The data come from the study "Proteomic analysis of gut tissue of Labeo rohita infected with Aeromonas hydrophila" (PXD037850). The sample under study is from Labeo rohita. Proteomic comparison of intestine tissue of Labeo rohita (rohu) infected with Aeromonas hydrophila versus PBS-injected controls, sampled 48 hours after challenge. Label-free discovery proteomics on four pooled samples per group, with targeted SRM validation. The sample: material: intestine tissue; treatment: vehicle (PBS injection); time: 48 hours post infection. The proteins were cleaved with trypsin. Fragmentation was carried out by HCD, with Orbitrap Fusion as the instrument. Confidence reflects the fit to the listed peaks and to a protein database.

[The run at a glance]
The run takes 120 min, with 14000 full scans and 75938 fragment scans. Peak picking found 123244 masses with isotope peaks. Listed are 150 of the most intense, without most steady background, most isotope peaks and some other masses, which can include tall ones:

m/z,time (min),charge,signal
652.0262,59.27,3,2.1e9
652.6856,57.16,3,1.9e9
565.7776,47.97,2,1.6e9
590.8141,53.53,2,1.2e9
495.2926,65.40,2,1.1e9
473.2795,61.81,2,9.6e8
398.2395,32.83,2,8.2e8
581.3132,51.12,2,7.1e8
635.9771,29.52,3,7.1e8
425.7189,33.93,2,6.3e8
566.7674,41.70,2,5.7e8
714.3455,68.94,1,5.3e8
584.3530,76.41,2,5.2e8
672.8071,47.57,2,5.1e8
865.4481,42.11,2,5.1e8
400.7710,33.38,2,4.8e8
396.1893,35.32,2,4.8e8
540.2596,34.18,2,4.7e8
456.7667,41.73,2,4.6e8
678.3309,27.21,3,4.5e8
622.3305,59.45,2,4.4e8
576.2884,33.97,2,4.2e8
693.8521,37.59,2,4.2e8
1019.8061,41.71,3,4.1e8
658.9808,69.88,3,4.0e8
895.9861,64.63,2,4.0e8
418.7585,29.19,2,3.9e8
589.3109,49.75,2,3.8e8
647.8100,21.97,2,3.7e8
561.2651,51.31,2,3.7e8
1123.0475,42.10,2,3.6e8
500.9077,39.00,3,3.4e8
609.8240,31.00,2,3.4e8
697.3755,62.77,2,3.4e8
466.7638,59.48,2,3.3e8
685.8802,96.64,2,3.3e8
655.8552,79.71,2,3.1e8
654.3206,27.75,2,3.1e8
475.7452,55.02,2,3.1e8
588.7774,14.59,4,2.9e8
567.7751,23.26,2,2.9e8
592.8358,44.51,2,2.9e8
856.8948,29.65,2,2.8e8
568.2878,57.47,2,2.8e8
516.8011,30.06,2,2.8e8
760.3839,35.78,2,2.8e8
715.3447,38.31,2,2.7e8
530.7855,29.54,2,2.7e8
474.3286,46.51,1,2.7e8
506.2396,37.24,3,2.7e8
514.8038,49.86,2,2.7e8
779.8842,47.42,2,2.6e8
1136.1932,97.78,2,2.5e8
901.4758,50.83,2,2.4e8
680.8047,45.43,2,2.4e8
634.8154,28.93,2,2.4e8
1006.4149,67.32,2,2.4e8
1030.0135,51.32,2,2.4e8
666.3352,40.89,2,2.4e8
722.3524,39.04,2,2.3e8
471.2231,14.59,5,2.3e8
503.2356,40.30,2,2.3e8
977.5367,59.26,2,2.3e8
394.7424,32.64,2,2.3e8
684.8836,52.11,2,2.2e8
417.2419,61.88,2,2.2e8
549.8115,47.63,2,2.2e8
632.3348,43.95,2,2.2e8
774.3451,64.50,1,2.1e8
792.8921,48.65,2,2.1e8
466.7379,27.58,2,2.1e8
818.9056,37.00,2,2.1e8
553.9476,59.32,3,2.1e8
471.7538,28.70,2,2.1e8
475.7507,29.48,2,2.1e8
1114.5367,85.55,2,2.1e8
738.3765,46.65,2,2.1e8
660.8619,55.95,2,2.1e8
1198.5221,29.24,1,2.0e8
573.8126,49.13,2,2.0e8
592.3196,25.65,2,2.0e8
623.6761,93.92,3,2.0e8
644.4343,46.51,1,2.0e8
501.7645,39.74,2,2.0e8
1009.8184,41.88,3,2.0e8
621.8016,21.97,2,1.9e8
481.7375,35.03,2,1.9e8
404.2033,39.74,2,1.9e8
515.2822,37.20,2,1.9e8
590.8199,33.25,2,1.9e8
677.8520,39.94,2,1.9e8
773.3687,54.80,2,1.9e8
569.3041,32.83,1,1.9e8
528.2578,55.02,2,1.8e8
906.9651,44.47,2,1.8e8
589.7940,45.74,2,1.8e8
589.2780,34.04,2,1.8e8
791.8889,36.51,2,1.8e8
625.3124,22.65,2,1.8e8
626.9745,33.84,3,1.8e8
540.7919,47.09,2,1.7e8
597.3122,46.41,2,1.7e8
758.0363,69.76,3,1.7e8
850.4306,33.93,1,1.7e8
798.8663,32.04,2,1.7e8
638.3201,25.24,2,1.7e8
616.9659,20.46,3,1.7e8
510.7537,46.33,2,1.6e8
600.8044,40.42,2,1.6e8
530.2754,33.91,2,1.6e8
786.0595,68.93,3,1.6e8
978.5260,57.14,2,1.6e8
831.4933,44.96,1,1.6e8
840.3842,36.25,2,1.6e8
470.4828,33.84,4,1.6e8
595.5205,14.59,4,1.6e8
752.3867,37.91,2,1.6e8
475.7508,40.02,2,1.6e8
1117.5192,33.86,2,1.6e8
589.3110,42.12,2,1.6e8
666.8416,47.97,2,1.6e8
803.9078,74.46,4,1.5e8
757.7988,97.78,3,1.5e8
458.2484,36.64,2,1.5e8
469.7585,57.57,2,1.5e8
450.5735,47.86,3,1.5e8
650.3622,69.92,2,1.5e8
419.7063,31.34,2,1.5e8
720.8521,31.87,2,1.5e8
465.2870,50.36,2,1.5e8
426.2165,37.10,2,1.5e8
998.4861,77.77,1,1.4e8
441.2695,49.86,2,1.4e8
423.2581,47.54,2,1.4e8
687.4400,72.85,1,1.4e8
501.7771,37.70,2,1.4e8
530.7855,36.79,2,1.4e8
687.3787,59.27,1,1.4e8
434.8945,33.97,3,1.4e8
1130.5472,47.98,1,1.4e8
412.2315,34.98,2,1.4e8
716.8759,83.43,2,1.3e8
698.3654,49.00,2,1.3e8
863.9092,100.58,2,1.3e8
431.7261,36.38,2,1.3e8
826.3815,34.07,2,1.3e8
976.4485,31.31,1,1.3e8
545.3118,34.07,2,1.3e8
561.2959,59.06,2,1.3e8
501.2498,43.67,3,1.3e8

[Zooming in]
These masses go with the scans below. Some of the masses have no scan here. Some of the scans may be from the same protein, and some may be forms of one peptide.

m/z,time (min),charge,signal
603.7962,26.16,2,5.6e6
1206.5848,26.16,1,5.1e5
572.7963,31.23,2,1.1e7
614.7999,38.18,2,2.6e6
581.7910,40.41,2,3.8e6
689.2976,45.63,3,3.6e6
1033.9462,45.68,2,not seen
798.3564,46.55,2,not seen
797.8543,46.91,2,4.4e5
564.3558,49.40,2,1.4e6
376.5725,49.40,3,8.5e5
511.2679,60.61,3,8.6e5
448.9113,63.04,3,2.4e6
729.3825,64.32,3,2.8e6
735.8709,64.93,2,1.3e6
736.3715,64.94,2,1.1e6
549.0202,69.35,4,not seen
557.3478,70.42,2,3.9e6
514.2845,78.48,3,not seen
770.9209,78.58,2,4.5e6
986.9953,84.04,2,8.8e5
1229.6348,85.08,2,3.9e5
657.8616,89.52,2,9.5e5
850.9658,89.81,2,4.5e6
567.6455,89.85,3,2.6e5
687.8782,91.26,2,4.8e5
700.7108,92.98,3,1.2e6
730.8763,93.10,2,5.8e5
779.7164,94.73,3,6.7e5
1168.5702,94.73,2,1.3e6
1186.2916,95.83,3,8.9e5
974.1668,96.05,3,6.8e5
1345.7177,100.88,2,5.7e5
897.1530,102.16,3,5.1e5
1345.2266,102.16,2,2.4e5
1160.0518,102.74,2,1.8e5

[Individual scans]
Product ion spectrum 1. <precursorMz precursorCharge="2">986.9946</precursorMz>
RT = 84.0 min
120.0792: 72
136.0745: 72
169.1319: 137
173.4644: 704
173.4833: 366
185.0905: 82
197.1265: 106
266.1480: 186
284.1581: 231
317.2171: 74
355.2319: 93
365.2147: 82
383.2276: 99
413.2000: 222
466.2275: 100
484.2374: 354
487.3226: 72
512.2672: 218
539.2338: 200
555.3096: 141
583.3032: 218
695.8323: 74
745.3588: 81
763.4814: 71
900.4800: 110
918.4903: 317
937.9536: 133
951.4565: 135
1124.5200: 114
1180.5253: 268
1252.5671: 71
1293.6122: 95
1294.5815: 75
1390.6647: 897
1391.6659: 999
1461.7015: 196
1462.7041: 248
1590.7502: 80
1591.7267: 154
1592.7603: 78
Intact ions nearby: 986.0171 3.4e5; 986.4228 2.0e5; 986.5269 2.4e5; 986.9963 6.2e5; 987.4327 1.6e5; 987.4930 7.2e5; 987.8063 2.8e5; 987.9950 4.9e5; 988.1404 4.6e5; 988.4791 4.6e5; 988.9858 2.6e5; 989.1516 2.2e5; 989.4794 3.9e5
Plausible peptides:
#1 VPSVEAPIGGDALLDC[+57.0215]GFR | 0.99
Protein: Tapasin-related protein (H4Q32_017935, A0ABQ8LY15)
Assigned peaks: 120.0792 [imm. F], 169.1319 [a2], 185.0905 [int(PS)], 197.1265 [b2], 266.1480 [b3-H2O], 284.1581 [b3], 355.2319 [a4], 365.2147 [b4-H2O], 383.2276 [b4], 413.2000 [int(PSVE)], 484.2374 [int(PSVEA)], 512.2672 [b5], 539.2338 [y4], 555.3096 [a6], 583.3032 [b6], 695.8323 [y13^2], 951.4565 [y8], 1180.5253 [y11], 1293.6122 [y12], 1390.6647 [y13], 1391.6659 [y13+i], 1461.7015 [y14], 1462.7041 [y14+i], 1590.7502 [y15]

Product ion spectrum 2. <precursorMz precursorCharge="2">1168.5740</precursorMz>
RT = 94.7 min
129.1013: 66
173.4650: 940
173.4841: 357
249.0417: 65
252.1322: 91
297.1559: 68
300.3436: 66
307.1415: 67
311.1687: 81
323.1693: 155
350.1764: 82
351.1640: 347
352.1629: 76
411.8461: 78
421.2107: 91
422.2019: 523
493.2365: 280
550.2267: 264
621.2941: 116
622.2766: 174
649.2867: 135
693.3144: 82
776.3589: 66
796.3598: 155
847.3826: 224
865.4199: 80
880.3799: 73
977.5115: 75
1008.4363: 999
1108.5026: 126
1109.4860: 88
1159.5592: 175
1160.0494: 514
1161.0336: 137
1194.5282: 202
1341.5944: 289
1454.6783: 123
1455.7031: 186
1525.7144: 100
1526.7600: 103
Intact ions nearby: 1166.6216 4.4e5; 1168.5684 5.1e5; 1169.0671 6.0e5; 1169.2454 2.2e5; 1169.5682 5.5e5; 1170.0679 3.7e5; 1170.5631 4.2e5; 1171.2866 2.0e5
Plausible peptides:
#1 QPAAAAEATALFSVPDFVGDAC[+57.0215]K | 0.90
Protein: Major vault protein (ROHU_029253, A0A498LX76)
Assigned peaks: 129.1013 [y1-H2O], 297.1559 [b3], 307.1415 [y2], 311.1687 [int(PAAA)], 350.1764 [b4-H2O], 351.1640 [b4-NH3], 421.2107 [b5-H2O], 422.2019 [b5-NH3], 493.2365 [b6-NH3], 550.2267 [y5], 621.2941 [b7-H2O], 622.2766 [b7-NH3], 649.2867 [y6], 693.3144 [b8-NH3], 796.3598 [y7], 977.5115 [b11-H2O], 1008.4363 [y9], 1159.5592 [prec-H2O^2], 1160.0494 [prec-NH3^2], 1194.5282 [y11], 1341.5944 [y12], 1454.6783 [y13], 1525.7144 [y14]

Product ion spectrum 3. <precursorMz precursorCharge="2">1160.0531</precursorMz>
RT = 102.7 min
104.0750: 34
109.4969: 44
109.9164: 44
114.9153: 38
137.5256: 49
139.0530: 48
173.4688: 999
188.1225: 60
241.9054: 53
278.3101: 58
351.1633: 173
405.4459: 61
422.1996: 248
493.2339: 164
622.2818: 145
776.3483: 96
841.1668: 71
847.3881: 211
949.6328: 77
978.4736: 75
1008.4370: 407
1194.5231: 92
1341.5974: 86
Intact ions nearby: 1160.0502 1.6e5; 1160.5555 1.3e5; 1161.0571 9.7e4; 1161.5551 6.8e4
Against scan 2, the neutral mass is about 17.04 Da lighter. The peaks in common include scan 2's y9, y11 and y12.
Plausible peptides:
#1 [-17.0265]-QPAAAAEATALFSVPDFVGDAC[+57.0215]K | 0.90
Protein: Major vault protein (ROHU_029253, A0A498LX76)
Assigned peaks: 351.1633 [b4], 422.1996 [b5], 493.2339 [b6], 622.2818 [b7], 776.3483 [b9-H2O], 847.3881 [b10-H2O], 978.4736 [b11], 1008.4370 [y9], 1194.5231 [y11], 1341.5974 [y12]

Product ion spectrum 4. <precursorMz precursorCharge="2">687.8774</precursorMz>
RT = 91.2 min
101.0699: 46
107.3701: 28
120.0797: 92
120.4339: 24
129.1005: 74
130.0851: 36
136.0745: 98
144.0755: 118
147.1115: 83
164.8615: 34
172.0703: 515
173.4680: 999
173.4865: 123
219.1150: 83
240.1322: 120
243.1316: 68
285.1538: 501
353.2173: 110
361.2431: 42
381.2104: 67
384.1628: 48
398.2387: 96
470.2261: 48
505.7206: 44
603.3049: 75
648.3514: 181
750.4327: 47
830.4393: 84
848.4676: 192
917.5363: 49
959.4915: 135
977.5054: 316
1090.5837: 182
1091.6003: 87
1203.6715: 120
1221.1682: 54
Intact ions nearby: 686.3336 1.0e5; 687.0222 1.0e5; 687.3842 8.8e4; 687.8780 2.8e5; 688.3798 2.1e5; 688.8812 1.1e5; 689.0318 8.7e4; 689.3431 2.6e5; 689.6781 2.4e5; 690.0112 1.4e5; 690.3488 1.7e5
Plausible peptides:
#1 [+43.0058]-QLIESLGTETLK | 0.85
Protein: Major vault protein (ROHU_029253, A0A498LX76)
Assigned peaks: 101.0699 [imm. Q], 129.1005 [y1-H2O], 130.0851 [y1-NH3], 144.0755 [a1], 147.1115 [y1], 172.0703 [b1], 243.1316 [int(IE)], 285.1538 [b2], 361.2431 [y3], 381.2104 [b3-NH3], 398.2387 [b3], 648.3514 [y6], 848.4676 [y8], 959.4915 [y9-H2O], 977.5054 [y9], 1090.5837 [y10], 1203.6715 [y11]

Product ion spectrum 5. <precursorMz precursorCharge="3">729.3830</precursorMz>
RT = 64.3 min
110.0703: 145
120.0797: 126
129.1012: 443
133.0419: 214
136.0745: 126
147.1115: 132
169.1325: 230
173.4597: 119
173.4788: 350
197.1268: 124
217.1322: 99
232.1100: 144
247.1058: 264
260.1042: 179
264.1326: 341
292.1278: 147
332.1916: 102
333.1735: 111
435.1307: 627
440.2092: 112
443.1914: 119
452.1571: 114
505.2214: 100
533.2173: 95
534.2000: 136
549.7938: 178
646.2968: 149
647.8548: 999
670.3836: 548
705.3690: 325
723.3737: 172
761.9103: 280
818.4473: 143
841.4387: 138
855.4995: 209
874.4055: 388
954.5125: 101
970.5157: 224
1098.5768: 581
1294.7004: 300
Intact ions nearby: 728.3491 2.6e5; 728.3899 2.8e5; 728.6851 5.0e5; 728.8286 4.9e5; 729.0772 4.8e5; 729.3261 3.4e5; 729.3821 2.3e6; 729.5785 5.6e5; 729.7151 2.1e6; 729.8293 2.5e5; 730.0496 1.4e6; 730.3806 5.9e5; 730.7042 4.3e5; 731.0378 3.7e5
Plausible peptides:
#1 QYC[+57.0215]VILDPVGADGKPQLGQK | 0.99
Protein: Major vault protein (ROHU_029253, A0A498LX76)
Assigned peaks: 129.1012 [y1-H2O], 133.0419 [imm. C(cam)], 136.0745 [imm. Y], 147.1115 [y1], 169.1325 [int(PV-CO)], 197.1268 [int(PV)], 232.1100 [int(C[+57.0215]V-CO)], 260.1042 [int(C[+57.0215]V)], 264.1326 [a2], 292.1278 [b2], 332.1916 [y3], 435.1307 [b3-NH3], 440.2092 [int(PVGAD)], 452.1571 [b3], 533.2173 [b4-H2O], 534.2000 [b4-NH3], 549.7938 [y11^2], 646.2968 [b5-H2O], 647.8548 [y13^2], 670.3836 [y6], 705.3690 [y14^2], 723.3737 [prec-H2O^3], 761.9103 [y15^2], 818.4473 [y16^2], 855.4995 [y8], 874.4055 [b7-H2O], 970.5157 [y9], 1098.5768 [y11], 1294.7004 [y13]

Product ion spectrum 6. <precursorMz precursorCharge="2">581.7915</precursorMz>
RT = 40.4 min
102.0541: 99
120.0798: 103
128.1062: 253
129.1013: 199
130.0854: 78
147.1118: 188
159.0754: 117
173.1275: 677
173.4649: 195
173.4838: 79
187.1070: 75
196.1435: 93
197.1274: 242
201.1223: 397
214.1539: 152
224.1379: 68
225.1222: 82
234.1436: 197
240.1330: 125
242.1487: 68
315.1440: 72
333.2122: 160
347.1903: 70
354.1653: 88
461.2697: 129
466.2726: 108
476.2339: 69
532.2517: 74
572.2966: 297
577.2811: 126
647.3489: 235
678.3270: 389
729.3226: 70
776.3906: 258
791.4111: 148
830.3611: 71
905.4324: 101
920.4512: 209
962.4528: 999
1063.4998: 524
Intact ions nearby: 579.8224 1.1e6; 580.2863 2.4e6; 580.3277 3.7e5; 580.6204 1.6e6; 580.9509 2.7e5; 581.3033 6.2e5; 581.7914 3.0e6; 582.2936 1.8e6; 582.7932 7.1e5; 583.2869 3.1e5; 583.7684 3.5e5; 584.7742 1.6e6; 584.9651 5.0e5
Plausible peptides:
#1 VTGEEWQVSK | 0.99
Protein: Major vault protein (ROHU_029253, A0A498LX76)
Assigned peaks: 102.0541 [imm. E], 129.1013 [y1-H2O], 130.0854 [y1-NH3], 147.1118 [y1], 159.0754 [int(TG)], 173.1275 [a2], 187.1070 [int(VS)], 201.1223 [b2], 234.1436 [y2], 240.1330 [b3-H2O], 315.1440 [int(WQ)], 333.2122 [y3], 461.2697 [y4], 532.2517 [y9^2], 647.3489 [y5], 776.3906 [y6], 830.3611 [b7], 905.4324 [y7], 962.4528 [y8], 1063.4998 [y9]

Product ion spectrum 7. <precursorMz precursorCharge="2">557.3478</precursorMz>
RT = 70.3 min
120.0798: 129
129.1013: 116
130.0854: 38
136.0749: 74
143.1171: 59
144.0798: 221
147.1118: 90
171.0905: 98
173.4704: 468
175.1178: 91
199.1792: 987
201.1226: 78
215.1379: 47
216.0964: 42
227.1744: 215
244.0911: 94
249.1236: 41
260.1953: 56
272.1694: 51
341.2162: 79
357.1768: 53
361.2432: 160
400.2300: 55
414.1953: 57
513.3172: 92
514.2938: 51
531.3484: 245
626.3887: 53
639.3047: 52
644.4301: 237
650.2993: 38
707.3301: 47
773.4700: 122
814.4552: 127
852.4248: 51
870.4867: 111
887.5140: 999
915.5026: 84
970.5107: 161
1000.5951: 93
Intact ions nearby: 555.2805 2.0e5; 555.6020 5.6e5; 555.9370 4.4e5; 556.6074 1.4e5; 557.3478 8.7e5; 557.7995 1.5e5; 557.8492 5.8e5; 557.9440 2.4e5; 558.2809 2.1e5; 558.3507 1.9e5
Plausible peptides:
#1 LINELGLTLK | 0.99
Protein: Persulfide dioxygenase ETHE1, mitochondrial (ROHU_012747, A0A498LA32)
Assigned peaks: 129.1013 [y1-H2O], 130.0854 [y1-NH3], 147.1118 [y1], 199.1792 [a2], 215.1379 [int(LT)], 216.0964 [int(NE-CO)], 227.1744 [b2], 244.0911 [int(NE)], 260.1953 [y2], 341.2162 [b3], 357.1768 [int(INE)], 361.2432 [y3], 414.1953 [int(NELG)], 531.3484 [y5], 644.4301 [y6], 773.4700 [y7], 870.4867 [y8-NH3], 887.5140 [y8], 1000.5951 [y9]

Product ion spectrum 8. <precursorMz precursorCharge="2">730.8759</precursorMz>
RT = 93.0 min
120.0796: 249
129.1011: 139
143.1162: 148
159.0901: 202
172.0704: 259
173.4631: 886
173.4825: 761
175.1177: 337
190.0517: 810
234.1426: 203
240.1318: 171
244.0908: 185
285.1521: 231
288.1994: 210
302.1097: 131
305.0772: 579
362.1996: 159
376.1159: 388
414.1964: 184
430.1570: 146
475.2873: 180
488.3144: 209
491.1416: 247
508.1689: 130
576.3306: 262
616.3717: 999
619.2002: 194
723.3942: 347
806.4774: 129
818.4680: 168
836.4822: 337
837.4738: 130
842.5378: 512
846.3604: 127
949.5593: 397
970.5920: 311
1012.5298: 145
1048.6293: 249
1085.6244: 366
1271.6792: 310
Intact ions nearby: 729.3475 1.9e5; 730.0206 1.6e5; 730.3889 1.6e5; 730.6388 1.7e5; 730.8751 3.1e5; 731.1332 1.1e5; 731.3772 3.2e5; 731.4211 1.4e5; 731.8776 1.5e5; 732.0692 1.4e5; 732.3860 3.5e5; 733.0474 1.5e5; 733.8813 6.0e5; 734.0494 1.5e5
Plausible peptides:
#1 [+42.0106]-M[+15.9949]DADQLLGASIIR | 0.99
Protein: Major vault protein (ROHU_029253, A0A498LX76)
Assigned peaks: 175.1177 [y1], 190.0517 [b1], 244.0908 [int(DQ)], 288.1994 [y2], 305.0772 [b2], 376.1159 [b3], 488.3144 [y4], 491.1416 [b4], 616.3717 [y6], 619.2002 [b5], 842.5378 [y8], 970.5920 [y9], 1085.6244 [y10], 1271.6792 [y12]
Likely interfering peptide: GNLEVLLFTIQSK [z=2] - 172.0704 [b2], 234.1426 [y2], 285.1521 [b3], 362.1996 [y3], 414.1964 [b4], 576.3306 [y5], 723.3942 [y6], 836.4822 [y7], 949.5593 [y8], 1048.6293 [y9]

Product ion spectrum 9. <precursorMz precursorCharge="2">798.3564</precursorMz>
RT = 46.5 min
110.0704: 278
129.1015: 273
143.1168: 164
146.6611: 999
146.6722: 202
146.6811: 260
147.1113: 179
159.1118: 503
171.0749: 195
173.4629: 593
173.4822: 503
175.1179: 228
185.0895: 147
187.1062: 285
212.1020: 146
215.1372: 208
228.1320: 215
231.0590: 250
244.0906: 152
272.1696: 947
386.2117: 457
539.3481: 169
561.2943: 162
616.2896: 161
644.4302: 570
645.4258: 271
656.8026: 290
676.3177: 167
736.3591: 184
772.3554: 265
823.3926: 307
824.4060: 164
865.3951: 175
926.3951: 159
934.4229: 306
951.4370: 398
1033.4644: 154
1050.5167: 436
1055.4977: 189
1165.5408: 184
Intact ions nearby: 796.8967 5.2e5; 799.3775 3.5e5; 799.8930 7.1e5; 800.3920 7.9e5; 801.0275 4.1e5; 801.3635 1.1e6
Plausible peptides:
#1 DDEGQVQFDASGQAK via the M+1 peak | 0.99
Protein: Major vault protein (ROHU_029253, A0A498LX76)
Assigned peaks: 129.1015 [y1-H2O], 147.1113 [y1], 231.0590 [b2], 561.2943 [y6], 676.3177 [y7], 823.3926 [y8], 934.4229 [y9-NH3], 951.4370 [y9], 1050.5167 [y10]

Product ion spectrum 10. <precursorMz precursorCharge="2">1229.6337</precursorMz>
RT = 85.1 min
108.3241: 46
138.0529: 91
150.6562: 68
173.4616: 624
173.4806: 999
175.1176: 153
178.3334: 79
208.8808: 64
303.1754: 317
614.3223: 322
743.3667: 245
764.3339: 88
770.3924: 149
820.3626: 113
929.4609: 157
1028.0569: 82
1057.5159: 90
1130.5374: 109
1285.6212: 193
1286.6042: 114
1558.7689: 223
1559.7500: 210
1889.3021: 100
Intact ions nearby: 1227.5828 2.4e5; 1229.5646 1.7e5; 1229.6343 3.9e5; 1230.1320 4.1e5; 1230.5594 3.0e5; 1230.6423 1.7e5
Plausible peptides:
#1 FNQNGLIISSVDIQSVEPVDQR | 0.90
Protein: Major vault protein (ROHU_029253, A0A498LX76)
Assigned peaks: 175.1176 [y1], 303.1754 [y2], 614.3223 [y5], 743.3667 [y6], 929.4609 [y8], 1057.5159 [y9], 1285.6212 [y11], 1558.7689 [y14]

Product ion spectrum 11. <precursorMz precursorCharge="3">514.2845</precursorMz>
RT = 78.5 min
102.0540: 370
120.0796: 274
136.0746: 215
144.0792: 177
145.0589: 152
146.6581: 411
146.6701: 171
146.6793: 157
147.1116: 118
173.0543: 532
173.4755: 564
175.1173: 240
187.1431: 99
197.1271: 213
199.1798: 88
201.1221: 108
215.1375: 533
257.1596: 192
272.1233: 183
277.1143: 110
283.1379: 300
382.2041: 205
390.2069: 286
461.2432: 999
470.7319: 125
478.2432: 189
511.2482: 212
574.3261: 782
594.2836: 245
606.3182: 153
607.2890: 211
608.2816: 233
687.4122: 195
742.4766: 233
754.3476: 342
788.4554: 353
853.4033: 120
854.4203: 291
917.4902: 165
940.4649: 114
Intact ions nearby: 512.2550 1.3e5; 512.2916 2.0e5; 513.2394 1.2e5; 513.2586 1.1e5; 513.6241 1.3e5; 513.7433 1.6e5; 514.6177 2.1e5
Plausible peptides:
#1 ELPANVETLLAQSR | 0.99
Protein: Major vault protein (ROHU_029253, A0A498LX76)
Assigned peaks: 102.0540 [a1], 175.1173 [y1], 215.1375 [a2], 283.1379 [int(PAN)], 382.2041 [int(PANV)], 390.2069 [y3], 461.2432 [y4], 511.2482 [int(PANVE)], 574.3261 [y5], 606.3182 [b6-H2O], 687.4122 [y6], 788.4554 [y7], 854.4203 [b8], 917.4902 [y8]

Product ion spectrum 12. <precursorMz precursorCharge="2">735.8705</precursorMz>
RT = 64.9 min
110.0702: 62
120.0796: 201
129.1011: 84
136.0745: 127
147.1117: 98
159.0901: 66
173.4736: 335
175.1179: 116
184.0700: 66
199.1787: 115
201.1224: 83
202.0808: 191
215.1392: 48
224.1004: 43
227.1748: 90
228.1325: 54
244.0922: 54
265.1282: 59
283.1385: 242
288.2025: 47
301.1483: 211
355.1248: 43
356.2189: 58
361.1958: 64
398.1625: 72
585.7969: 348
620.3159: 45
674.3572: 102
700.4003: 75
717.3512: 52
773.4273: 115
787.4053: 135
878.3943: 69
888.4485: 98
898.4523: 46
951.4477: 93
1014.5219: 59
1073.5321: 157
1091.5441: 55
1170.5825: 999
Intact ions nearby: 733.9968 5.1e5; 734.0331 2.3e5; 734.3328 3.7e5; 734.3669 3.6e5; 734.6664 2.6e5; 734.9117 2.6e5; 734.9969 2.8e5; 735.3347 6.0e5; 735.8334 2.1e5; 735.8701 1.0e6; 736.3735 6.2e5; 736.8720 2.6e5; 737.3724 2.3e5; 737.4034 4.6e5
Plausible peptides:
#1 NSVPGQDVALEWR | 0.99
Protein: Tapasin-related protein (H4Q32_017935, A0ABQ8LY15)
Assigned peaks: 159.0901 [imm. W], 175.1179 [y1], 184.0700 [b2-H2O], 202.0808 [b2], 244.0922 [int(QD)], 283.1385 [b3-H2O], 301.1483 [b3], 361.1958 [y2], 398.1625 [int(PGQD)], 585.7969 [y10^2], 674.3572 [y5], 773.4273 [y6], 888.4485 [y7], 1073.5321 [y9], 1170.5825 [y10]

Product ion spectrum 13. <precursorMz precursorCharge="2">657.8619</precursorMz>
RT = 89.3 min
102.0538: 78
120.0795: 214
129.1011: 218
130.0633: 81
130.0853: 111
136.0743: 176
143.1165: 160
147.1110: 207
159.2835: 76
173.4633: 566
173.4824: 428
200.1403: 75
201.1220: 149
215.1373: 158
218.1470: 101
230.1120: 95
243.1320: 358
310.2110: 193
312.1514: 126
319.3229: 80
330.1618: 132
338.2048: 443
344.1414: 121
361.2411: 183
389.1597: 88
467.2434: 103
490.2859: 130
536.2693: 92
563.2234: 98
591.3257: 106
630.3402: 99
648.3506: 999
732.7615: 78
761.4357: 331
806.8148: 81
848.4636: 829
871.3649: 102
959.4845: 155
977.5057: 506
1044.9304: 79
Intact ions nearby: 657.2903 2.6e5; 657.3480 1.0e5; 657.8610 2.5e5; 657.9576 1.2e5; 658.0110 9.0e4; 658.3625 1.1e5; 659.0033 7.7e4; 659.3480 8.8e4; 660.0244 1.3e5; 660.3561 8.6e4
Relative to scan 4, the neutral mass is about 60.03 Da lighter. The peaks in common include that scan's y1, y3, y6, y8 and y9. Moved by the same mass: that scan's b3 to 338.2048.
Plausible peptides:
#1 [-17.0265]-QLIESLGTETLK | 0.99
Protein: Major vault protein (ROHU_029253, A0A498LX76)
Assigned peaks: 102.0538 [imm. E], 129.1011 [y1-H2O], 130.0853 [y1-NH3], 147.1110 [y1], 201.1220 [int(SL)], 215.1373 [int(TL)], 243.1320 [int(IE)], 310.2110 [a3], 312.1514 [int(IES-H2O)], 330.1618 [int(IES)], 338.2048 [b3], 361.2411 [y3], 389.1597 [int(GTET)], 467.2434 [b4], 490.2859 [y4], 536.2693 [b5-H2O], 591.3257 [y5], 630.3402 [y6-H2O], 648.3506 [y6], 761.4357 [y7], 848.4636 [y8], 959.4845 [y9-H2O], 977.5057 [y9]

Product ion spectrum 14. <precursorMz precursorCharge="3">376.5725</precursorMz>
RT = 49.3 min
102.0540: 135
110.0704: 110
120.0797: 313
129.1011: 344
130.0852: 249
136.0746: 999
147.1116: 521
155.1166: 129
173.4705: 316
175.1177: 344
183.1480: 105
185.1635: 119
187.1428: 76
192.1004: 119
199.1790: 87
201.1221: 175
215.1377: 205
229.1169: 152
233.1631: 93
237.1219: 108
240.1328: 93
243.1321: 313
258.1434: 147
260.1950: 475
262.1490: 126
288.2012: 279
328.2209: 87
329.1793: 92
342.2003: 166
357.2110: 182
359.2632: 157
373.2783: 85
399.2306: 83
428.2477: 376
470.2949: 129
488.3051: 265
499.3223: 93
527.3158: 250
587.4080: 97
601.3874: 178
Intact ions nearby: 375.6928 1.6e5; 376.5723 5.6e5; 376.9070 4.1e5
Plausible peptides:
#1 KEVAVLEVIK | 0.99
Protein: Major vault protein (ROHU_029253, A0A498LX76)
Assigned peaks: 102.0540 [imm. E], 129.1011 [y1-H2O], 130.0852 [y1-NH3], 147.1116 [y1], 240.1328 [b2-H2O], 258.1434 [b2], 260.1950 [y2], 342.2003 [int(VLE)], 357.2110 [b3], 359.2632 [y3], 428.2477 [b4], 470.2949 [y4-H2O], 488.3051 [y4], 499.3223 [a5], 527.3158 [b5], 601.3874 [y5]

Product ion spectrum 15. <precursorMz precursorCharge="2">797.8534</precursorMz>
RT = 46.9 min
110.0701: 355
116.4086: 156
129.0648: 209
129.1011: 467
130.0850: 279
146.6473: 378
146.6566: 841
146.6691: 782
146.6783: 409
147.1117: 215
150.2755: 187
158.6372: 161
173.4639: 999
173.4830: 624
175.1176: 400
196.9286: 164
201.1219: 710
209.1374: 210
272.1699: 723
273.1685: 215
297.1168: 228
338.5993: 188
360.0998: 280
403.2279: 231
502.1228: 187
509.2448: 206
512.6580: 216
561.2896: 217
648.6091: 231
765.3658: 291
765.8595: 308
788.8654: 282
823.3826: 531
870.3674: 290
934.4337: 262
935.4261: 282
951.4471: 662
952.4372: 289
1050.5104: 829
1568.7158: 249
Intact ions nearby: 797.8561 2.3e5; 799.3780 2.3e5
Plausible peptides:
#1 DDEGQVQFDASGQAK | 0.99
Protein: Major vault protein (ROHU_029253, A0A498LX76)
Assigned peaks: 129.1011 [y1-H2O], 130.0850 [y1-NH3], 147.1117 [y1], 201.1219 [y2-NH3], 360.0998 [b3], 403.2279 [y4], 561.2896 [y6], 823.3826 [y8], 934.4337 [y9-NH3], 951.4471 [y9], 1050.5104 [y10]

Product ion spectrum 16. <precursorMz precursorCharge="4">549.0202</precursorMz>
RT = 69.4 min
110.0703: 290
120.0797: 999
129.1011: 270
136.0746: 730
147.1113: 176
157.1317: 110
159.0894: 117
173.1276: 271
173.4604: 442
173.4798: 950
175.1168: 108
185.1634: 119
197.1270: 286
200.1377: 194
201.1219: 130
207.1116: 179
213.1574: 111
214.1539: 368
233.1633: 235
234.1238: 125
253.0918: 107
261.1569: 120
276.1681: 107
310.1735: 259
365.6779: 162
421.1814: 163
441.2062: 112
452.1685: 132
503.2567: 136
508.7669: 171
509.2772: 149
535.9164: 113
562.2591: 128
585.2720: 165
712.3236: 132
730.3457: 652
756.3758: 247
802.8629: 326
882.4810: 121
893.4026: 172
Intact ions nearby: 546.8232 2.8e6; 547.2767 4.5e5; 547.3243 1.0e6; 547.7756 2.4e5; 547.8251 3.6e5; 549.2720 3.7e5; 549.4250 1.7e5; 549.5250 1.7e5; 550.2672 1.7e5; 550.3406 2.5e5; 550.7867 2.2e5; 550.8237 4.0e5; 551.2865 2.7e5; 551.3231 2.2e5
Plausible peptides:
#1 QIFSLPGHC[+57.0215]FLYPAHDYK | 0.90
Protein: Persulfide dioxygenase ETHE1, mitochondrial (ROHU_012747, A0A498LA32)
Assigned peaks: 110.0703 [imm. H], 120.0797 [imm. F], 129.1011 [y1-H2O], 136.0746 [imm. Y], 147.1113 [y1], 173.1276 [int(SL-CO)], 201.1219 [int(SL)], 214.1539 [a2], 233.1633 [int(IF-CO)], 253.0918 [int(HD)], 261.1569 [int(IF)], 310.1735 [y2], 365.6779 [y6^2], 421.1814 [int(PAHD)], 452.1685 [int(PGHC[+57.0215])], 562.2591 [y4], 585.2720 [b10-H2O^2], 730.3457 [y6], 802.8629 [y13^2], 893.4026 [y7]

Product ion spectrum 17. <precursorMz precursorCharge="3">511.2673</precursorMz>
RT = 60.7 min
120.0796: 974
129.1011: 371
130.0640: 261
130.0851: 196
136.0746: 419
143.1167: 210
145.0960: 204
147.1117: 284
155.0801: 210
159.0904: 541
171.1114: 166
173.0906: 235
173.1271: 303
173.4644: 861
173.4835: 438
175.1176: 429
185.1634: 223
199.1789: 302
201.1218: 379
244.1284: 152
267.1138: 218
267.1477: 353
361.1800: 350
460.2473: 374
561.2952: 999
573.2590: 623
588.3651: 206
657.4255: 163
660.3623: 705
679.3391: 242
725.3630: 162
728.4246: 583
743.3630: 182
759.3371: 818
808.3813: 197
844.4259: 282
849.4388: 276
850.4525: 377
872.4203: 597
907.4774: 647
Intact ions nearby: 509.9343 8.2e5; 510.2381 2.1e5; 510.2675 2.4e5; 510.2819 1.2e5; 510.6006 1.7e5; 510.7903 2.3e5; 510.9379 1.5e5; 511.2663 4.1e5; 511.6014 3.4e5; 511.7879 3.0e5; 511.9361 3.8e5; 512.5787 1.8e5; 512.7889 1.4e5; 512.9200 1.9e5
Plausible peptides:
#1 RTGEEWLVTVADR | 0.99
Protein: Major vault protein (ROHU_029253, A0A498LX76)
Assigned peaks: 159.0904 [imm. W], 175.1176 [y1], 361.1800 [y3], 460.2473 [y4], 561.2952 [y5], 573.2590 [b5], 660.3623 [y6], 679.3391 [b12^2], 759.3371 [b6], 844.4259 [a7], 872.4203 [b7]

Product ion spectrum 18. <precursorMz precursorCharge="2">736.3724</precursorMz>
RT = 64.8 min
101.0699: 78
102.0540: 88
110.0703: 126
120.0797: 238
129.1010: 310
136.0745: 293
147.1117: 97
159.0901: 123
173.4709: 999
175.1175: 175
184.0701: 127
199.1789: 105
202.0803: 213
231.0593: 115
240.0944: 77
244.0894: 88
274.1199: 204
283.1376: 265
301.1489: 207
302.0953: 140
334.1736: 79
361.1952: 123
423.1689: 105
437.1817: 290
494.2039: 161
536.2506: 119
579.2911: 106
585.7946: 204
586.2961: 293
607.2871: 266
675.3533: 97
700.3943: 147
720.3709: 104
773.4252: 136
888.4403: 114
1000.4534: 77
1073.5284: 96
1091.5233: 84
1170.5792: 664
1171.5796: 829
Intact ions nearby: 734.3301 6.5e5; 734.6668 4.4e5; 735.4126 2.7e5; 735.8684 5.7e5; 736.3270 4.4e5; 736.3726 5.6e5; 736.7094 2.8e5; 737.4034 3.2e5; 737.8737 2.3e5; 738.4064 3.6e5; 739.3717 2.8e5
Plausible peptides:
#1 NSVPGQDVALEWR via the M+1 peak | 0.99
Protein: Tapasin-related protein (H4Q32_017935, A0ABQ8LY15)
Assigned peaks: 101.0699 [imm. Q], 102.0540 [imm. E], 159.0901 [imm. W], 175.1175 [y1], 184.0701 [b2-H2O], 202.0803 [b2], 283.1376 [b3-H2O], 301.1489 [b3], 361.1952 [y2], 585.7946 [y10^2], 586.2961 [y4-NH3], 773.4252 [y6], 1073.5284 [y9], 1170.5792 [y10], 1171.5796 [y10+i]

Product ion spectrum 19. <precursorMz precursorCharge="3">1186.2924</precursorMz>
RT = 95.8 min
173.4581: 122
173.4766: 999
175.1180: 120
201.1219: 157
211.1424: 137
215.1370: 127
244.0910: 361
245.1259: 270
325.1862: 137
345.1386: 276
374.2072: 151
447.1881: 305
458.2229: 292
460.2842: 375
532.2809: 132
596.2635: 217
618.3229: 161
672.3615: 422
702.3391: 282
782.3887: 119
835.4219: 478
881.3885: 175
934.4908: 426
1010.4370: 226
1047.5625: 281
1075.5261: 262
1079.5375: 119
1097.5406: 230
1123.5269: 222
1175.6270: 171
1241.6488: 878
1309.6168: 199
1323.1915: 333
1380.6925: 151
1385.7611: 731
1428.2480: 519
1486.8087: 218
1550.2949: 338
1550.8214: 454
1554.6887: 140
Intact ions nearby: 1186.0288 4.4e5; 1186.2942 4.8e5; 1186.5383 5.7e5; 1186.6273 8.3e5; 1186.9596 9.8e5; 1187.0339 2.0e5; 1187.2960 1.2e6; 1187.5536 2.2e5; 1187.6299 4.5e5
Plausible peptides:
#1 LTQDPFPLYPGEEIQKDVTPLQIVYPDTALR | 0.90
Protein: Major vault protein (ROHU_029253, A0A498LX76)
Assigned peaks: 175.1180 [y1], 211.1424 [int(PL)], 215.1370 [b2], 244.0910 [int(QD)], 245.1259 [int(PF)], 325.1862 [b3-H2O], 345.1386 [int(TQD)], 458.2229 [b4], 460.2842 [y4], 618.3229 [int(PFPLY)], 672.3615 [y6], 702.3391 [b6], 835.4219 [y7], 934.4908 [y8], 1047.5625 [y9], 1075.5261 [b9], 1175.6270 [y10], 1241.6488 [y22^2], 1323.1915 [y23^2], 1385.7611 [y12], 1428.2480 [y25^2], 1486.8087 [y13], 1550.2949 [y27^2]
Likely interfering peptide: VTMDIEEDESVIEDAVDNYGK [z=2] - 201.1219 [b2], 447.1881 [b4], 596.2635 [y5], 881.3885 [y8], 1010.4370 [y9], 1309.6168 [y12]

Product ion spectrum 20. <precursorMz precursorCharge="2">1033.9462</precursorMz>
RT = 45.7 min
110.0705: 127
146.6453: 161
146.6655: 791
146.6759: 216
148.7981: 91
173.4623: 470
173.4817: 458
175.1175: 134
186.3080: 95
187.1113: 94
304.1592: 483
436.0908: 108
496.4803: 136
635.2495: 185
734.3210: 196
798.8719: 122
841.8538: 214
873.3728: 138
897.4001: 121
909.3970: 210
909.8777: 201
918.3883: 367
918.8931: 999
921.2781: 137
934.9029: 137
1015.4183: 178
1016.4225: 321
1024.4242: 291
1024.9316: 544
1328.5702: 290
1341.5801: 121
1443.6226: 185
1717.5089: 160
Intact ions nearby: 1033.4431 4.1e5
Plausible peptides:
#1 ETPGHTDGC[+57.0215]LTYVTDDER via the M+1 peak | 0.90
Protein: Persulfide dioxygenase ETHE1, mitochondrial (ROHU_012747, A0A498LA32)
Assigned peaks: 110.0705 [imm. H], 175.1175 [y1], 304.1592 [y2], 734.3210 [y6], 909.8777 [y16-NH3^2], 918.3883 [y16^2], 918.8931 [y16^2+i], 1024.4242 [prec-H2O^2], 1024.9316 [prec-NH3^2], 1328.5702 [y11]

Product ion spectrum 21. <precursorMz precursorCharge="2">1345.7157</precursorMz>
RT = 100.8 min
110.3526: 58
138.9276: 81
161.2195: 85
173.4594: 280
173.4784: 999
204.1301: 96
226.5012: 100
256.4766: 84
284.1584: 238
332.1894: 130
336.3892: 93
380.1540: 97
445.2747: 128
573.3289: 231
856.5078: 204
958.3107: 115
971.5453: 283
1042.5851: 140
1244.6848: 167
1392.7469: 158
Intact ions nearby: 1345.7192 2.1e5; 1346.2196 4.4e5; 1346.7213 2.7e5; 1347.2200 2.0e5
Plausible peptides:
#1 STLITDGSSPINLFTTAN[+0.9840]GLLGALQGK | 0.60
Protein: Major vault protein (ROHU_029253, A0A498LX76), if the peptide is right
Assigned peaks: 204.1301 [y2], 284.1584 [b3-H2O], 332.1894 [y3], 445.2747 [y4], 573.3289 [y6], 856.5078 [y9], 971.5453 [y10], 1042.5851 [y11], 1244.6848 [y13]

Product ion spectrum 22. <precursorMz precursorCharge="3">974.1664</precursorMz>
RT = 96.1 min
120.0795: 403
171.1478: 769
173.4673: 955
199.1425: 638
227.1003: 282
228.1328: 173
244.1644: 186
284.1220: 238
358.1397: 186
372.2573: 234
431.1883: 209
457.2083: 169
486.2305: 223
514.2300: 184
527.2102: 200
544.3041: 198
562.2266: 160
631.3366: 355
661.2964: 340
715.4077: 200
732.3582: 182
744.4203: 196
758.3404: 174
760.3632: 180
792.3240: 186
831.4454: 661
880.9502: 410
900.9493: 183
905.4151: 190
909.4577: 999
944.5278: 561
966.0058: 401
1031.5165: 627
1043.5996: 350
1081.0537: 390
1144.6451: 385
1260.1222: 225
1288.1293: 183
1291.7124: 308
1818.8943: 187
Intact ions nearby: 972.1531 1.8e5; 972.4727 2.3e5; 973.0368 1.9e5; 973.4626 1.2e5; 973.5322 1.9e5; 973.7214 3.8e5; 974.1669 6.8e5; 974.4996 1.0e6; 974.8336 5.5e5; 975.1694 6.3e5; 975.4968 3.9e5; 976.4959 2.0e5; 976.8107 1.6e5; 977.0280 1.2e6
Plausible peptides:
#1 VVFGPEMVMLGPDEQFTVLSLSGDKPK | 0.99
Protein: Major vault protein (ROHU_029253, A0A498LX76)
Assigned peaks: 120.0795 [imm. F], 171.1478 [a2], 199.1425 [b2], 227.1003 [int(PE)], 244.1644 [y2], 284.1220 [int(GPE)], 358.1397 [int(PEM)], 372.2573 [y3], 431.1883 [int(FGPE)], 457.2083 [int(PEMV)], 544.3041 [y5], 631.3366 [y6], 744.4203 [y7], 760.3632 [b7], 831.4454 [y8], 880.9502 [y16^2], 900.9493 [y17-NH3^2], 909.4577 [y17^2], 944.5278 [y9], 966.0058 [y18^2], 1031.5165 [y19^2], 1043.5996 [y10], 1081.0537 [y20^2], 1144.6451 [y11], 1288.1293 [y24^2], 1291.7124 [y12]

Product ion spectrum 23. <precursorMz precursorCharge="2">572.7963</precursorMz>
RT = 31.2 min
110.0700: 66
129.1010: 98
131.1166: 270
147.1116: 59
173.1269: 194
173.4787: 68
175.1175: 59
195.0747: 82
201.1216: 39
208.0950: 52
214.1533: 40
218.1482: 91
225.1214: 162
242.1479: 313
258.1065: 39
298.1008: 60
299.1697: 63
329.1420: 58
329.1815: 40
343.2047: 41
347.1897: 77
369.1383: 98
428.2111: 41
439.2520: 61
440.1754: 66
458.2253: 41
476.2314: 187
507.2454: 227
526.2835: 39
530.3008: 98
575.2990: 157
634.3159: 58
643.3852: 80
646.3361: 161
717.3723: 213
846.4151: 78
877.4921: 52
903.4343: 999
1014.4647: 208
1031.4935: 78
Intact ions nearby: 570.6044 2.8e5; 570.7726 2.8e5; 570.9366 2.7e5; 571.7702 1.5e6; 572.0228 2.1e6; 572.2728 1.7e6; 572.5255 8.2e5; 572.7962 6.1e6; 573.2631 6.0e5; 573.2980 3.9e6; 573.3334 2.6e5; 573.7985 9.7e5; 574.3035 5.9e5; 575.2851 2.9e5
Plausible peptides:
#1 IQGEAAVEEAK | 0.99
Protein: Major vault protein (ROHU_029253, A0A498LX76)
Assigned peaks: 129.1010 [y1-H2O], 147.1116 [y1], 201.1216 [y2-NH3], 214.1533 [a2], 218.1482 [y2], 225.1214 [b2-NH3], 242.1479 [b2], 258.1065 [int(GEA)], 299.1697 [b3], 329.1420 [int(GEAA)], 329.1815 [y3-H2O], 347.1897 [y3], 428.2111 [b4], 458.2253 [y4-H2O], 476.2314 [y4], 507.2454 [y10-H2O^2], 575.2990 [y5], 646.3361 [y6], 717.3723 [y7], 846.4151 [y8], 903.4343 [y9], 1014.4647 [y10-NH3], 1031.4935 [y10]

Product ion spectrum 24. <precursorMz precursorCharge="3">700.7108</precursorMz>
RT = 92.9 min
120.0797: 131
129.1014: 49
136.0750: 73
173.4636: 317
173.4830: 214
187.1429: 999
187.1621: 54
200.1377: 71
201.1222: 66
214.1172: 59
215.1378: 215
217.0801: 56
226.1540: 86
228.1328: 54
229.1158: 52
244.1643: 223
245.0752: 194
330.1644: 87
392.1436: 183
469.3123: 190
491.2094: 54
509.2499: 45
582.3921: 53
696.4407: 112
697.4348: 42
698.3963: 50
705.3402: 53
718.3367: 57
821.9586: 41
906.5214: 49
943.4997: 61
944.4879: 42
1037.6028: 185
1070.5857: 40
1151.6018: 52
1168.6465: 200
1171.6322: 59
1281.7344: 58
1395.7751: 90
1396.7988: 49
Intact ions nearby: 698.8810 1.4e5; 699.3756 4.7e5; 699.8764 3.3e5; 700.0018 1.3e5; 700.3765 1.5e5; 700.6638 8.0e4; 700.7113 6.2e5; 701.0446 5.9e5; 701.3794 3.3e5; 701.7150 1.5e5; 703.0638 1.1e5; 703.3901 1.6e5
Plausible peptides:
#1 TLDEFVNIMNNLNLPKPK | 0.99
Protein: Persulfide dioxygenase ETHE1, mitochondrial (ROHU_012747, A0A498LA32)
Assigned peaks: 120.0797 [imm. F], 129.1014 [y1-H2O], 187.1429 [a2], 200.1377 [int(NI-CO)], 201.1222 [int(LD-CO)], 214.1172 [int(VN)], 215.1378 [b2], 217.0801 [int(DE-CO)], 226.1540 [y2-H2O], 228.1328 [int(NI)], 229.1158 [int(LD)], 244.1643 [y2], 245.0752 [int(DE)], 330.1644 [b3], 392.1436 [int(DEF)], 469.3123 [y4], 491.2094 [int(DEFV)], 582.3921 [y5], 696.4407 [y6], 698.3963 [y12^2], 705.3402 [b6], 943.4997 [y16^2], 1037.6028 [y9], 1151.6018 [y10-NH3], 1168.6465 [y10], 1281.7344 [y11], 1395.7751 [y12]

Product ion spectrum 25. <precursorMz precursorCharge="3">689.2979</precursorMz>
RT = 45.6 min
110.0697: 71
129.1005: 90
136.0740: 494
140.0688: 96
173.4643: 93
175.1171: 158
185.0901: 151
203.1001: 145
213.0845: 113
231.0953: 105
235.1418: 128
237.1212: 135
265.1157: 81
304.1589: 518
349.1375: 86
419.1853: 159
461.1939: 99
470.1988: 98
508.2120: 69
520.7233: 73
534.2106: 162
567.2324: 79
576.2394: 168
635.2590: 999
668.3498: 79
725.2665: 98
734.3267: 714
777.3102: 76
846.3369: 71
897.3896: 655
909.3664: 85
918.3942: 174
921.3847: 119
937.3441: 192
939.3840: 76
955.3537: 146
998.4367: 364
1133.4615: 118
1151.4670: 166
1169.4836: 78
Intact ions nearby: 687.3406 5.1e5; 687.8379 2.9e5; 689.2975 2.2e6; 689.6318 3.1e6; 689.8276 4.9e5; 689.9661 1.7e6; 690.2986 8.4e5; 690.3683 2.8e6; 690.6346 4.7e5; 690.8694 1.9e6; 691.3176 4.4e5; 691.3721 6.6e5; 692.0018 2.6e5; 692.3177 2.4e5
Plausible peptides:
#1 ETPGHTDGC[+57.0215]LTYVTDDER | 0.99
Protein: Persulfide dioxygenase ETHE1, mitochondrial (ROHU_012747, A0A498LA32)
Assigned peaks: 110.0697 [imm. H], 136.0740 [imm. Y], 175.1171 [y1], 203.1001 [a2], 213.0845 [b2-H2O], 231.0953 [b2], 237.1212 [int(TY-CO)], 265.1157 [int(TY)], 304.1589 [y2], 419.1853 [y3], 508.2120 [int(PGHTD)], 534.2106 [y4], 576.2394 [b11-H2O^2], 635.2590 [y5], 734.3267 [y6], 777.3102 [b8-H2O], 897.3896 [y7], 918.3942 [y16^2], 937.3441 [b9-H2O], 955.3537 [b9], 998.4367 [y8], 1151.4670 [b11-H2O], 1169.4836 [b11]

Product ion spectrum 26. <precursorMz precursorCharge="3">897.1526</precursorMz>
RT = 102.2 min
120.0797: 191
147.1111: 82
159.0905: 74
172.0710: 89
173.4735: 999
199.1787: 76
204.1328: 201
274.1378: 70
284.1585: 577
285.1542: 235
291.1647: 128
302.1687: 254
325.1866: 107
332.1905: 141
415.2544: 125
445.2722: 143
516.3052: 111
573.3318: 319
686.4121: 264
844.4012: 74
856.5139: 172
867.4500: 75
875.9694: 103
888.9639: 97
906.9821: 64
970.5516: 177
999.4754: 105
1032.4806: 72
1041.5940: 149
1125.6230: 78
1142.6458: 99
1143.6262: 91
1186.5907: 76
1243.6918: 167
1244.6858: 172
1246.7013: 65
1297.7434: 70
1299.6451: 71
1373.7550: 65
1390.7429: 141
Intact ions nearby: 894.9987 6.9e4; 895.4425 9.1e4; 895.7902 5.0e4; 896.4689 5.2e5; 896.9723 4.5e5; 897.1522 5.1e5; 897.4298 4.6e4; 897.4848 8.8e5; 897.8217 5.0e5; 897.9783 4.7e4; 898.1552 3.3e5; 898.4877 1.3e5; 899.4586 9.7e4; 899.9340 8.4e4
Plausible peptides:
#1 STLITDGSSPINLFTTANGLLGALQGK | 0.99
Protein: Major vault protein (ROHU_029253, A0A498LX76)
Assigned peaks: 120.0797 [imm. F], 147.1111 [y1], 172.0710 [int(NG)], 204.1328 [y2], 274.1378 [int(TTA)], 284.1585 [b3-H2O], 285.1542 [int(NGL)], 302.1687 [b3], 325.1866 [int(PIN)], 332.1905 [y3], 415.2544 [b4], 445.2722 [y4], 516.3052 [b5], 573.3318 [y6], 686.4121 [y7], 844.4012 [b9-H2O], 856.5139 [y9], 970.5516 [y10], 1041.5940 [y11], 1125.6230 [y12-NH3], 1142.6458 [y12], 1186.5907 [b12], 1243.6918 [y13], 1244.6858 [y13+i], 1299.6451 [b13], 1373.7550 [y14-NH3], 1390.7429 [y14]

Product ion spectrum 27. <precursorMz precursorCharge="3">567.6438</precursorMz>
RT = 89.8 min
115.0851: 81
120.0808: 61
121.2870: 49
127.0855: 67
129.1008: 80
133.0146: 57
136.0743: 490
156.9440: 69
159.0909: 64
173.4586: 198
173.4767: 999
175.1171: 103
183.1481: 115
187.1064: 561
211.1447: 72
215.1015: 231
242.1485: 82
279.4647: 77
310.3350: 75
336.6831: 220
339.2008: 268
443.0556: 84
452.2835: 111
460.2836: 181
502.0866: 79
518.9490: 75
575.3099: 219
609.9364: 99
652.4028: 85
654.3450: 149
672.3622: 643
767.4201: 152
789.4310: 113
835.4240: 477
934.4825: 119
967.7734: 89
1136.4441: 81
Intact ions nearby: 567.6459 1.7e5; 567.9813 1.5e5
Relative to scan 19, this peptide measures about 1855.95 Da lighter. Shared peaks include scan 19's y1, y4, y6, y7 and y8.
Plausible peptides:
#1 DVTPLQIVYPDTALR | 0.99
Protein: Major vault protein (ROHU_029253, A0A498LX76)
Assigned peaks: 136.0743 [imm. Y], 175.1171 [y1], 187.1064 [a2], 215.1015 [b2], 242.1485 [int(LQ)], 336.6831 [y6^2], 339.2008 [int(PLQ)], 452.2835 [int(PLQI)], 460.2836 [y4], 575.3099 [y5], 654.3450 [b6], 672.3622 [y6], 767.4201 [b7], 835.4240 [y7], 934.4825 [y8]

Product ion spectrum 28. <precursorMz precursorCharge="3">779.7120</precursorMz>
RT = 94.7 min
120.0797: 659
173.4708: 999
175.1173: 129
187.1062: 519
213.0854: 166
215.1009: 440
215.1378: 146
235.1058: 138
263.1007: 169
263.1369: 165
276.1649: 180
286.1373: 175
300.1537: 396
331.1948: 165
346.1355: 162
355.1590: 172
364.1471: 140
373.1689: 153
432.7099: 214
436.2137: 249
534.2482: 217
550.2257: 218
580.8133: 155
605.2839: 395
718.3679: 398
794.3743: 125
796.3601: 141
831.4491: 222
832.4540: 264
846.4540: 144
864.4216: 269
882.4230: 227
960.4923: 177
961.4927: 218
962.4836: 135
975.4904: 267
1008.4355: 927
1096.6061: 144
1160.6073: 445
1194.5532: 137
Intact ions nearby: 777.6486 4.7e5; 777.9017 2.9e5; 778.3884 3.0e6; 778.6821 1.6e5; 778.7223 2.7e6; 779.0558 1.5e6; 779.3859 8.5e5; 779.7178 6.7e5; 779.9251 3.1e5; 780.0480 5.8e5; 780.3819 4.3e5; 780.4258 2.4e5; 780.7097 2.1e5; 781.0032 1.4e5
Plausible peptides:
#1 QPAAAAEATALFSVPDFVGDAC[+57.0215]K via the M+1 peak | 0.60
Protein: Major vault protein (ROHU_029253, A0A498LX76), if the peptide is right
Assigned peaks: 120.0797 [imm. F], 373.1689 [int(AEAT)], 550.2257 [y5], 794.3743 [b9-NH3], 796.3601 [y7], 864.4216 [b10-H2O], 882.4230 [b10], 1008.4355 [y9], 1194.5532 [y11]

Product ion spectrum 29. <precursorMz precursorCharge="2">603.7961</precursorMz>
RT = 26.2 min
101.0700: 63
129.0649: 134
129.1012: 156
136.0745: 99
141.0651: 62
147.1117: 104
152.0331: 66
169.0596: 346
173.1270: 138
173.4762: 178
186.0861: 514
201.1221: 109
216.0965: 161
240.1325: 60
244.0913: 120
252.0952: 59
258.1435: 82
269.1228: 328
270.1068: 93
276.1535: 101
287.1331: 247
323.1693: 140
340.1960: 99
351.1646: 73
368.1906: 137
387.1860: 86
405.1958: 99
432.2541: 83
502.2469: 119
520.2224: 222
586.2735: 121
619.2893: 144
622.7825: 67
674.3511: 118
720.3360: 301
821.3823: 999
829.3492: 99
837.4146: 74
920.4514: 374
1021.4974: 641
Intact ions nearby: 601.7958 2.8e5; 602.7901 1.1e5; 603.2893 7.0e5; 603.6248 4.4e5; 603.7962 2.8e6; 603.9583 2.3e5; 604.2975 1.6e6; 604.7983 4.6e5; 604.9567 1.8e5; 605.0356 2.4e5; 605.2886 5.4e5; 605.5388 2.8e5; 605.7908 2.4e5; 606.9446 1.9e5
Plausible peptides:
#1 GQTVTTVDEEK | 0.99
Protein: Persulfide dioxygenase ETHE1, mitochondrial (ROHU_012747, A0A498LA32)
Assigned peaks: 101.0700 [imm. Q], 129.1012 [y1-H2O], 147.1117 [y1], 169.0596 [b2-NH3], 173.1270 [int(TV-CO)], 186.0861 [b2], 201.1221 [int(TV)], 258.1435 [y2-H2O], 269.1228 [b3-H2O], 270.1068 [b3-NH3], 276.1535 [y2], 287.1331 [b3], 368.1906 [b4-H2O], 387.1860 [y3-H2O], 405.1958 [y3], 502.2469 [y9-H2O^2], 520.2224 [y4], 619.2893 [y5], 720.3360 [y6], 821.3823 [y7], 920.4514 [y8], 1021.4974 [y9]

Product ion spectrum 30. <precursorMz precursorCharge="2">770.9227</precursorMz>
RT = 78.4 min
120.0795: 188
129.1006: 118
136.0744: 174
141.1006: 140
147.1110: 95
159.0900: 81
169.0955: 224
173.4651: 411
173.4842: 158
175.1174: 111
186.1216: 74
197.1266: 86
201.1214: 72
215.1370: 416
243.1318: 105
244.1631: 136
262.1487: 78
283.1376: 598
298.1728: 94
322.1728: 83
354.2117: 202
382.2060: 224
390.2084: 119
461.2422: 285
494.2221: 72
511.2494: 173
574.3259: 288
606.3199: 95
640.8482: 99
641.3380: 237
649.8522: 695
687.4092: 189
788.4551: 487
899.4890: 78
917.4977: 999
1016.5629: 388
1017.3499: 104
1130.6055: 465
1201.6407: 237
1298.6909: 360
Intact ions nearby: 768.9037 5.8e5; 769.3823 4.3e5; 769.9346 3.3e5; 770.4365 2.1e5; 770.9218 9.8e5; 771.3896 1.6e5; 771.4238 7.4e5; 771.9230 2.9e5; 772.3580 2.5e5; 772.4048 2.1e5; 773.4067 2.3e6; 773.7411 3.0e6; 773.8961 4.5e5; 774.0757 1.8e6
Same neutral mass as scan 11, in a different charge state and at about the same time. Shared peaks include that scan's y1, y3, y4, y5, y6, y7 and y8.
Plausible peptides:
#1 ELPANVETLLAQSR | 0.99
Protein: Major vault protein (ROHU_029253, A0A498LX76)
Assigned peaks: 141.1006 [int(PA-CO)], 169.0955 [int(PA)], 175.1174 [y1], 215.1370 [a2], 243.1318 [b2], 262.1487 [y2], 283.1376 [int(PAN)], 322.1728 [b3-H2O], 382.2060 [int(PANV)], 390.2084 [y3], 461.2422 [y4], 511.2494 [int(PANVE)], 574.3259 [y5], 606.3199 [b6-H2O], 640.8482 [y12-H2O^2], 641.3380 [y12-NH3^2], 649.8522 [y12^2], 687.4092 [y6], 788.4551 [y7], 899.4890 [y8-H2O], 917.4977 [y8], 1016.5629 [y9], 1130.6055 [y10], 1201.6407 [y11], 1298.6909 [y12]

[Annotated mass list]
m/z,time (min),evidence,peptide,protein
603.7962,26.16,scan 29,GQTVTTVDEEK,"Persulfide dioxygenase ETHE1, mitochondrial (A0A498LA32)"
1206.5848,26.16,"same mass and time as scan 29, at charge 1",GQTVTTVDEEK,"Persulfide dioxygenase ETHE1, mitochondrial (A0A498LA32)"
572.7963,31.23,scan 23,IQGEAAVEEAK,Major vault protein (A0A498LX76)
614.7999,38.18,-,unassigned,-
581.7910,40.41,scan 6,VTGEEWQVSK,Major vault protein (A0A498LX76)
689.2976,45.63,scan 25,ETPGHTDGC[+57.0215]LTYVTDDER,"Persulfide dioxygenase ETHE1, mitochondrial (A0A498LA32)"
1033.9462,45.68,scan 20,ETPGHTDGC[+57.0215]LTYVTDDER via the M+1 peak,"Persulfide dioxygenase ETHE1, mitochondrial (A0A498LA32)"
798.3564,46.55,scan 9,DDEGQVQFDASGQAK via the M+1 peak,Major vault protein (A0A498LX76)
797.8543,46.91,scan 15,DDEGQVQFDASGQAK,Major vault protein (A0A498LX76)
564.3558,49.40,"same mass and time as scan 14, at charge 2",KEVAVLEVIK,Major vault protein (A0A498LX76)
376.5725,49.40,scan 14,KEVAVLEVIK,Major vault protein (A0A498LX76)
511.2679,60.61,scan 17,RTGEEWLVTVADR,Major vault protein (A0A498LX76)
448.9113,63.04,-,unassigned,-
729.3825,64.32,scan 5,QYC[+57.0215]VILDPVGADGKPQLGQK,Major vault protein (A0A498LX76)
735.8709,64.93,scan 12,NSVPGQDVALEWR,Tapasin-related protein (A0ABQ8LY15)
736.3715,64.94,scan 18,NSVPGQDVALEWR via the M+1 peak,Tapasin-related protein (A0ABQ8LY15)
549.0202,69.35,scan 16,QIFSLPGHC[+57.0215]FLYPAHDYK,"Persulfide dioxygenase ETHE1, mitochondrial (A0A498LA32)"
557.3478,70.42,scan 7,LINELGLTLK,"Persulfide dioxygenase ETHE1, mitochondrial (A0A498LA32)"
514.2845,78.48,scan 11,ELPANVETLLAQSR,Major vault protein (A0A498LX76)
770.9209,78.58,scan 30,ELPANVETLLAQSR,Major vault protein (A0A498LX76)
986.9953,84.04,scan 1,VPSVEAPIGGDALLDC[+57.0215]GFR,Tapasin-related protein (A0ABQ8LY15)
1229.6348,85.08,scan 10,FNQNGLIISSVDIQSVEPVDQR,Major vault protein (A0A498LX76)
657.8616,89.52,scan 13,[-17.0265]-QLIESLGTETLK,Major vault protein (A0A498LX76)
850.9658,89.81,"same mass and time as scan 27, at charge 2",DVTPLQIVYPDTALR,Major vault protein (A0A498LX76)
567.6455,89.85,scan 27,DVTPLQIVYPDTALR,Major vault protein (A0A498LX76)
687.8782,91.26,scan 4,[+43.0058]-QLIESLGTETLK,Major vault protein (A0A498LX76)
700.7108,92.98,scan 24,TLDEFVNIMNNLNLPKPK,"Persulfide dioxygenase ETHE1, mitochondrial (A0A498LA32)"
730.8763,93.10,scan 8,[+42.0106]-M[+15.9949]DADQLLGASIIR,Major vault protein (A0A498LX76)
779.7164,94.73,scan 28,QPAAAAEATALFSVPDFVGDAC[+57.0215]K via the M+1 peak (uncertain),"Major vault protein (A0A498LX76), if the peptide is right"
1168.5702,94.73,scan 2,QPAAAAEATALFSVPDFVGDAC[+57.0215]K,Major vault protein (A0A498LX76)
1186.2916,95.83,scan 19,LTQDPFPLYPGEEIQKDVTPLQIVYPDTALR,Major vault protein (A0A498LX76)
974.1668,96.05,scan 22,VVFGPEMVMLGPDEQFTVLSLSGDKPK,Major vault protein (A0A498LX76)
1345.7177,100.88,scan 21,STLITDGSSPINLFTTAN[+0.9840]GLLGALQGK (uncertain),"Major vault protein (A0A498LX76), if the peptide is right"
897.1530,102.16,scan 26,STLITDGSSPINLFTTANGLLGALQGK,Major vault protein (A0A498LX76)
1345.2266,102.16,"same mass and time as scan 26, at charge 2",STLITDGSSPINLFTTANGLLGALQGK,Major vault protein (A0A498LX76)
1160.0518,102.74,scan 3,[-17.0265]-QPAAAAEATALFSVPDFVGDAC[+57.0215]K,Major vault protein (A0A498LX76)

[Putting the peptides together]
- Scans 1, 12 and 18: 2 peptides of Tapasin-related protein (H4Q32_017935, A0ABQ8LY15). These scans cover residues 185-203 and 206-218 of its 415 residues.
- Scans 2, 3, 4, 5, 6, 8, 9, 10, 11, 13, 14, 15, 17, 19, 22, 23, 26, 27 and 30: 15 peptides of Major vault protein (ROHU_029253, A0A498LX76). These scans cover residues 1-13, 72-86, 96-126, 159-168, 195-204, 248-260, 284-303, 370-383, 429-455, 500-522, 567-588, 702-712, 764-775 and 796-822 of its 826 residues. Scans 21 and 28 may belong here too.
- Scans 7, 16, 20, 24, 25 and 29: 5 peptides of Persulfide dioxygenase ETHE1, mitochondrial (ROHU_012747, A0A498LA32). These scans cover residues 96-105, 163-180, 213-241 and 250-267 of its 284 residues.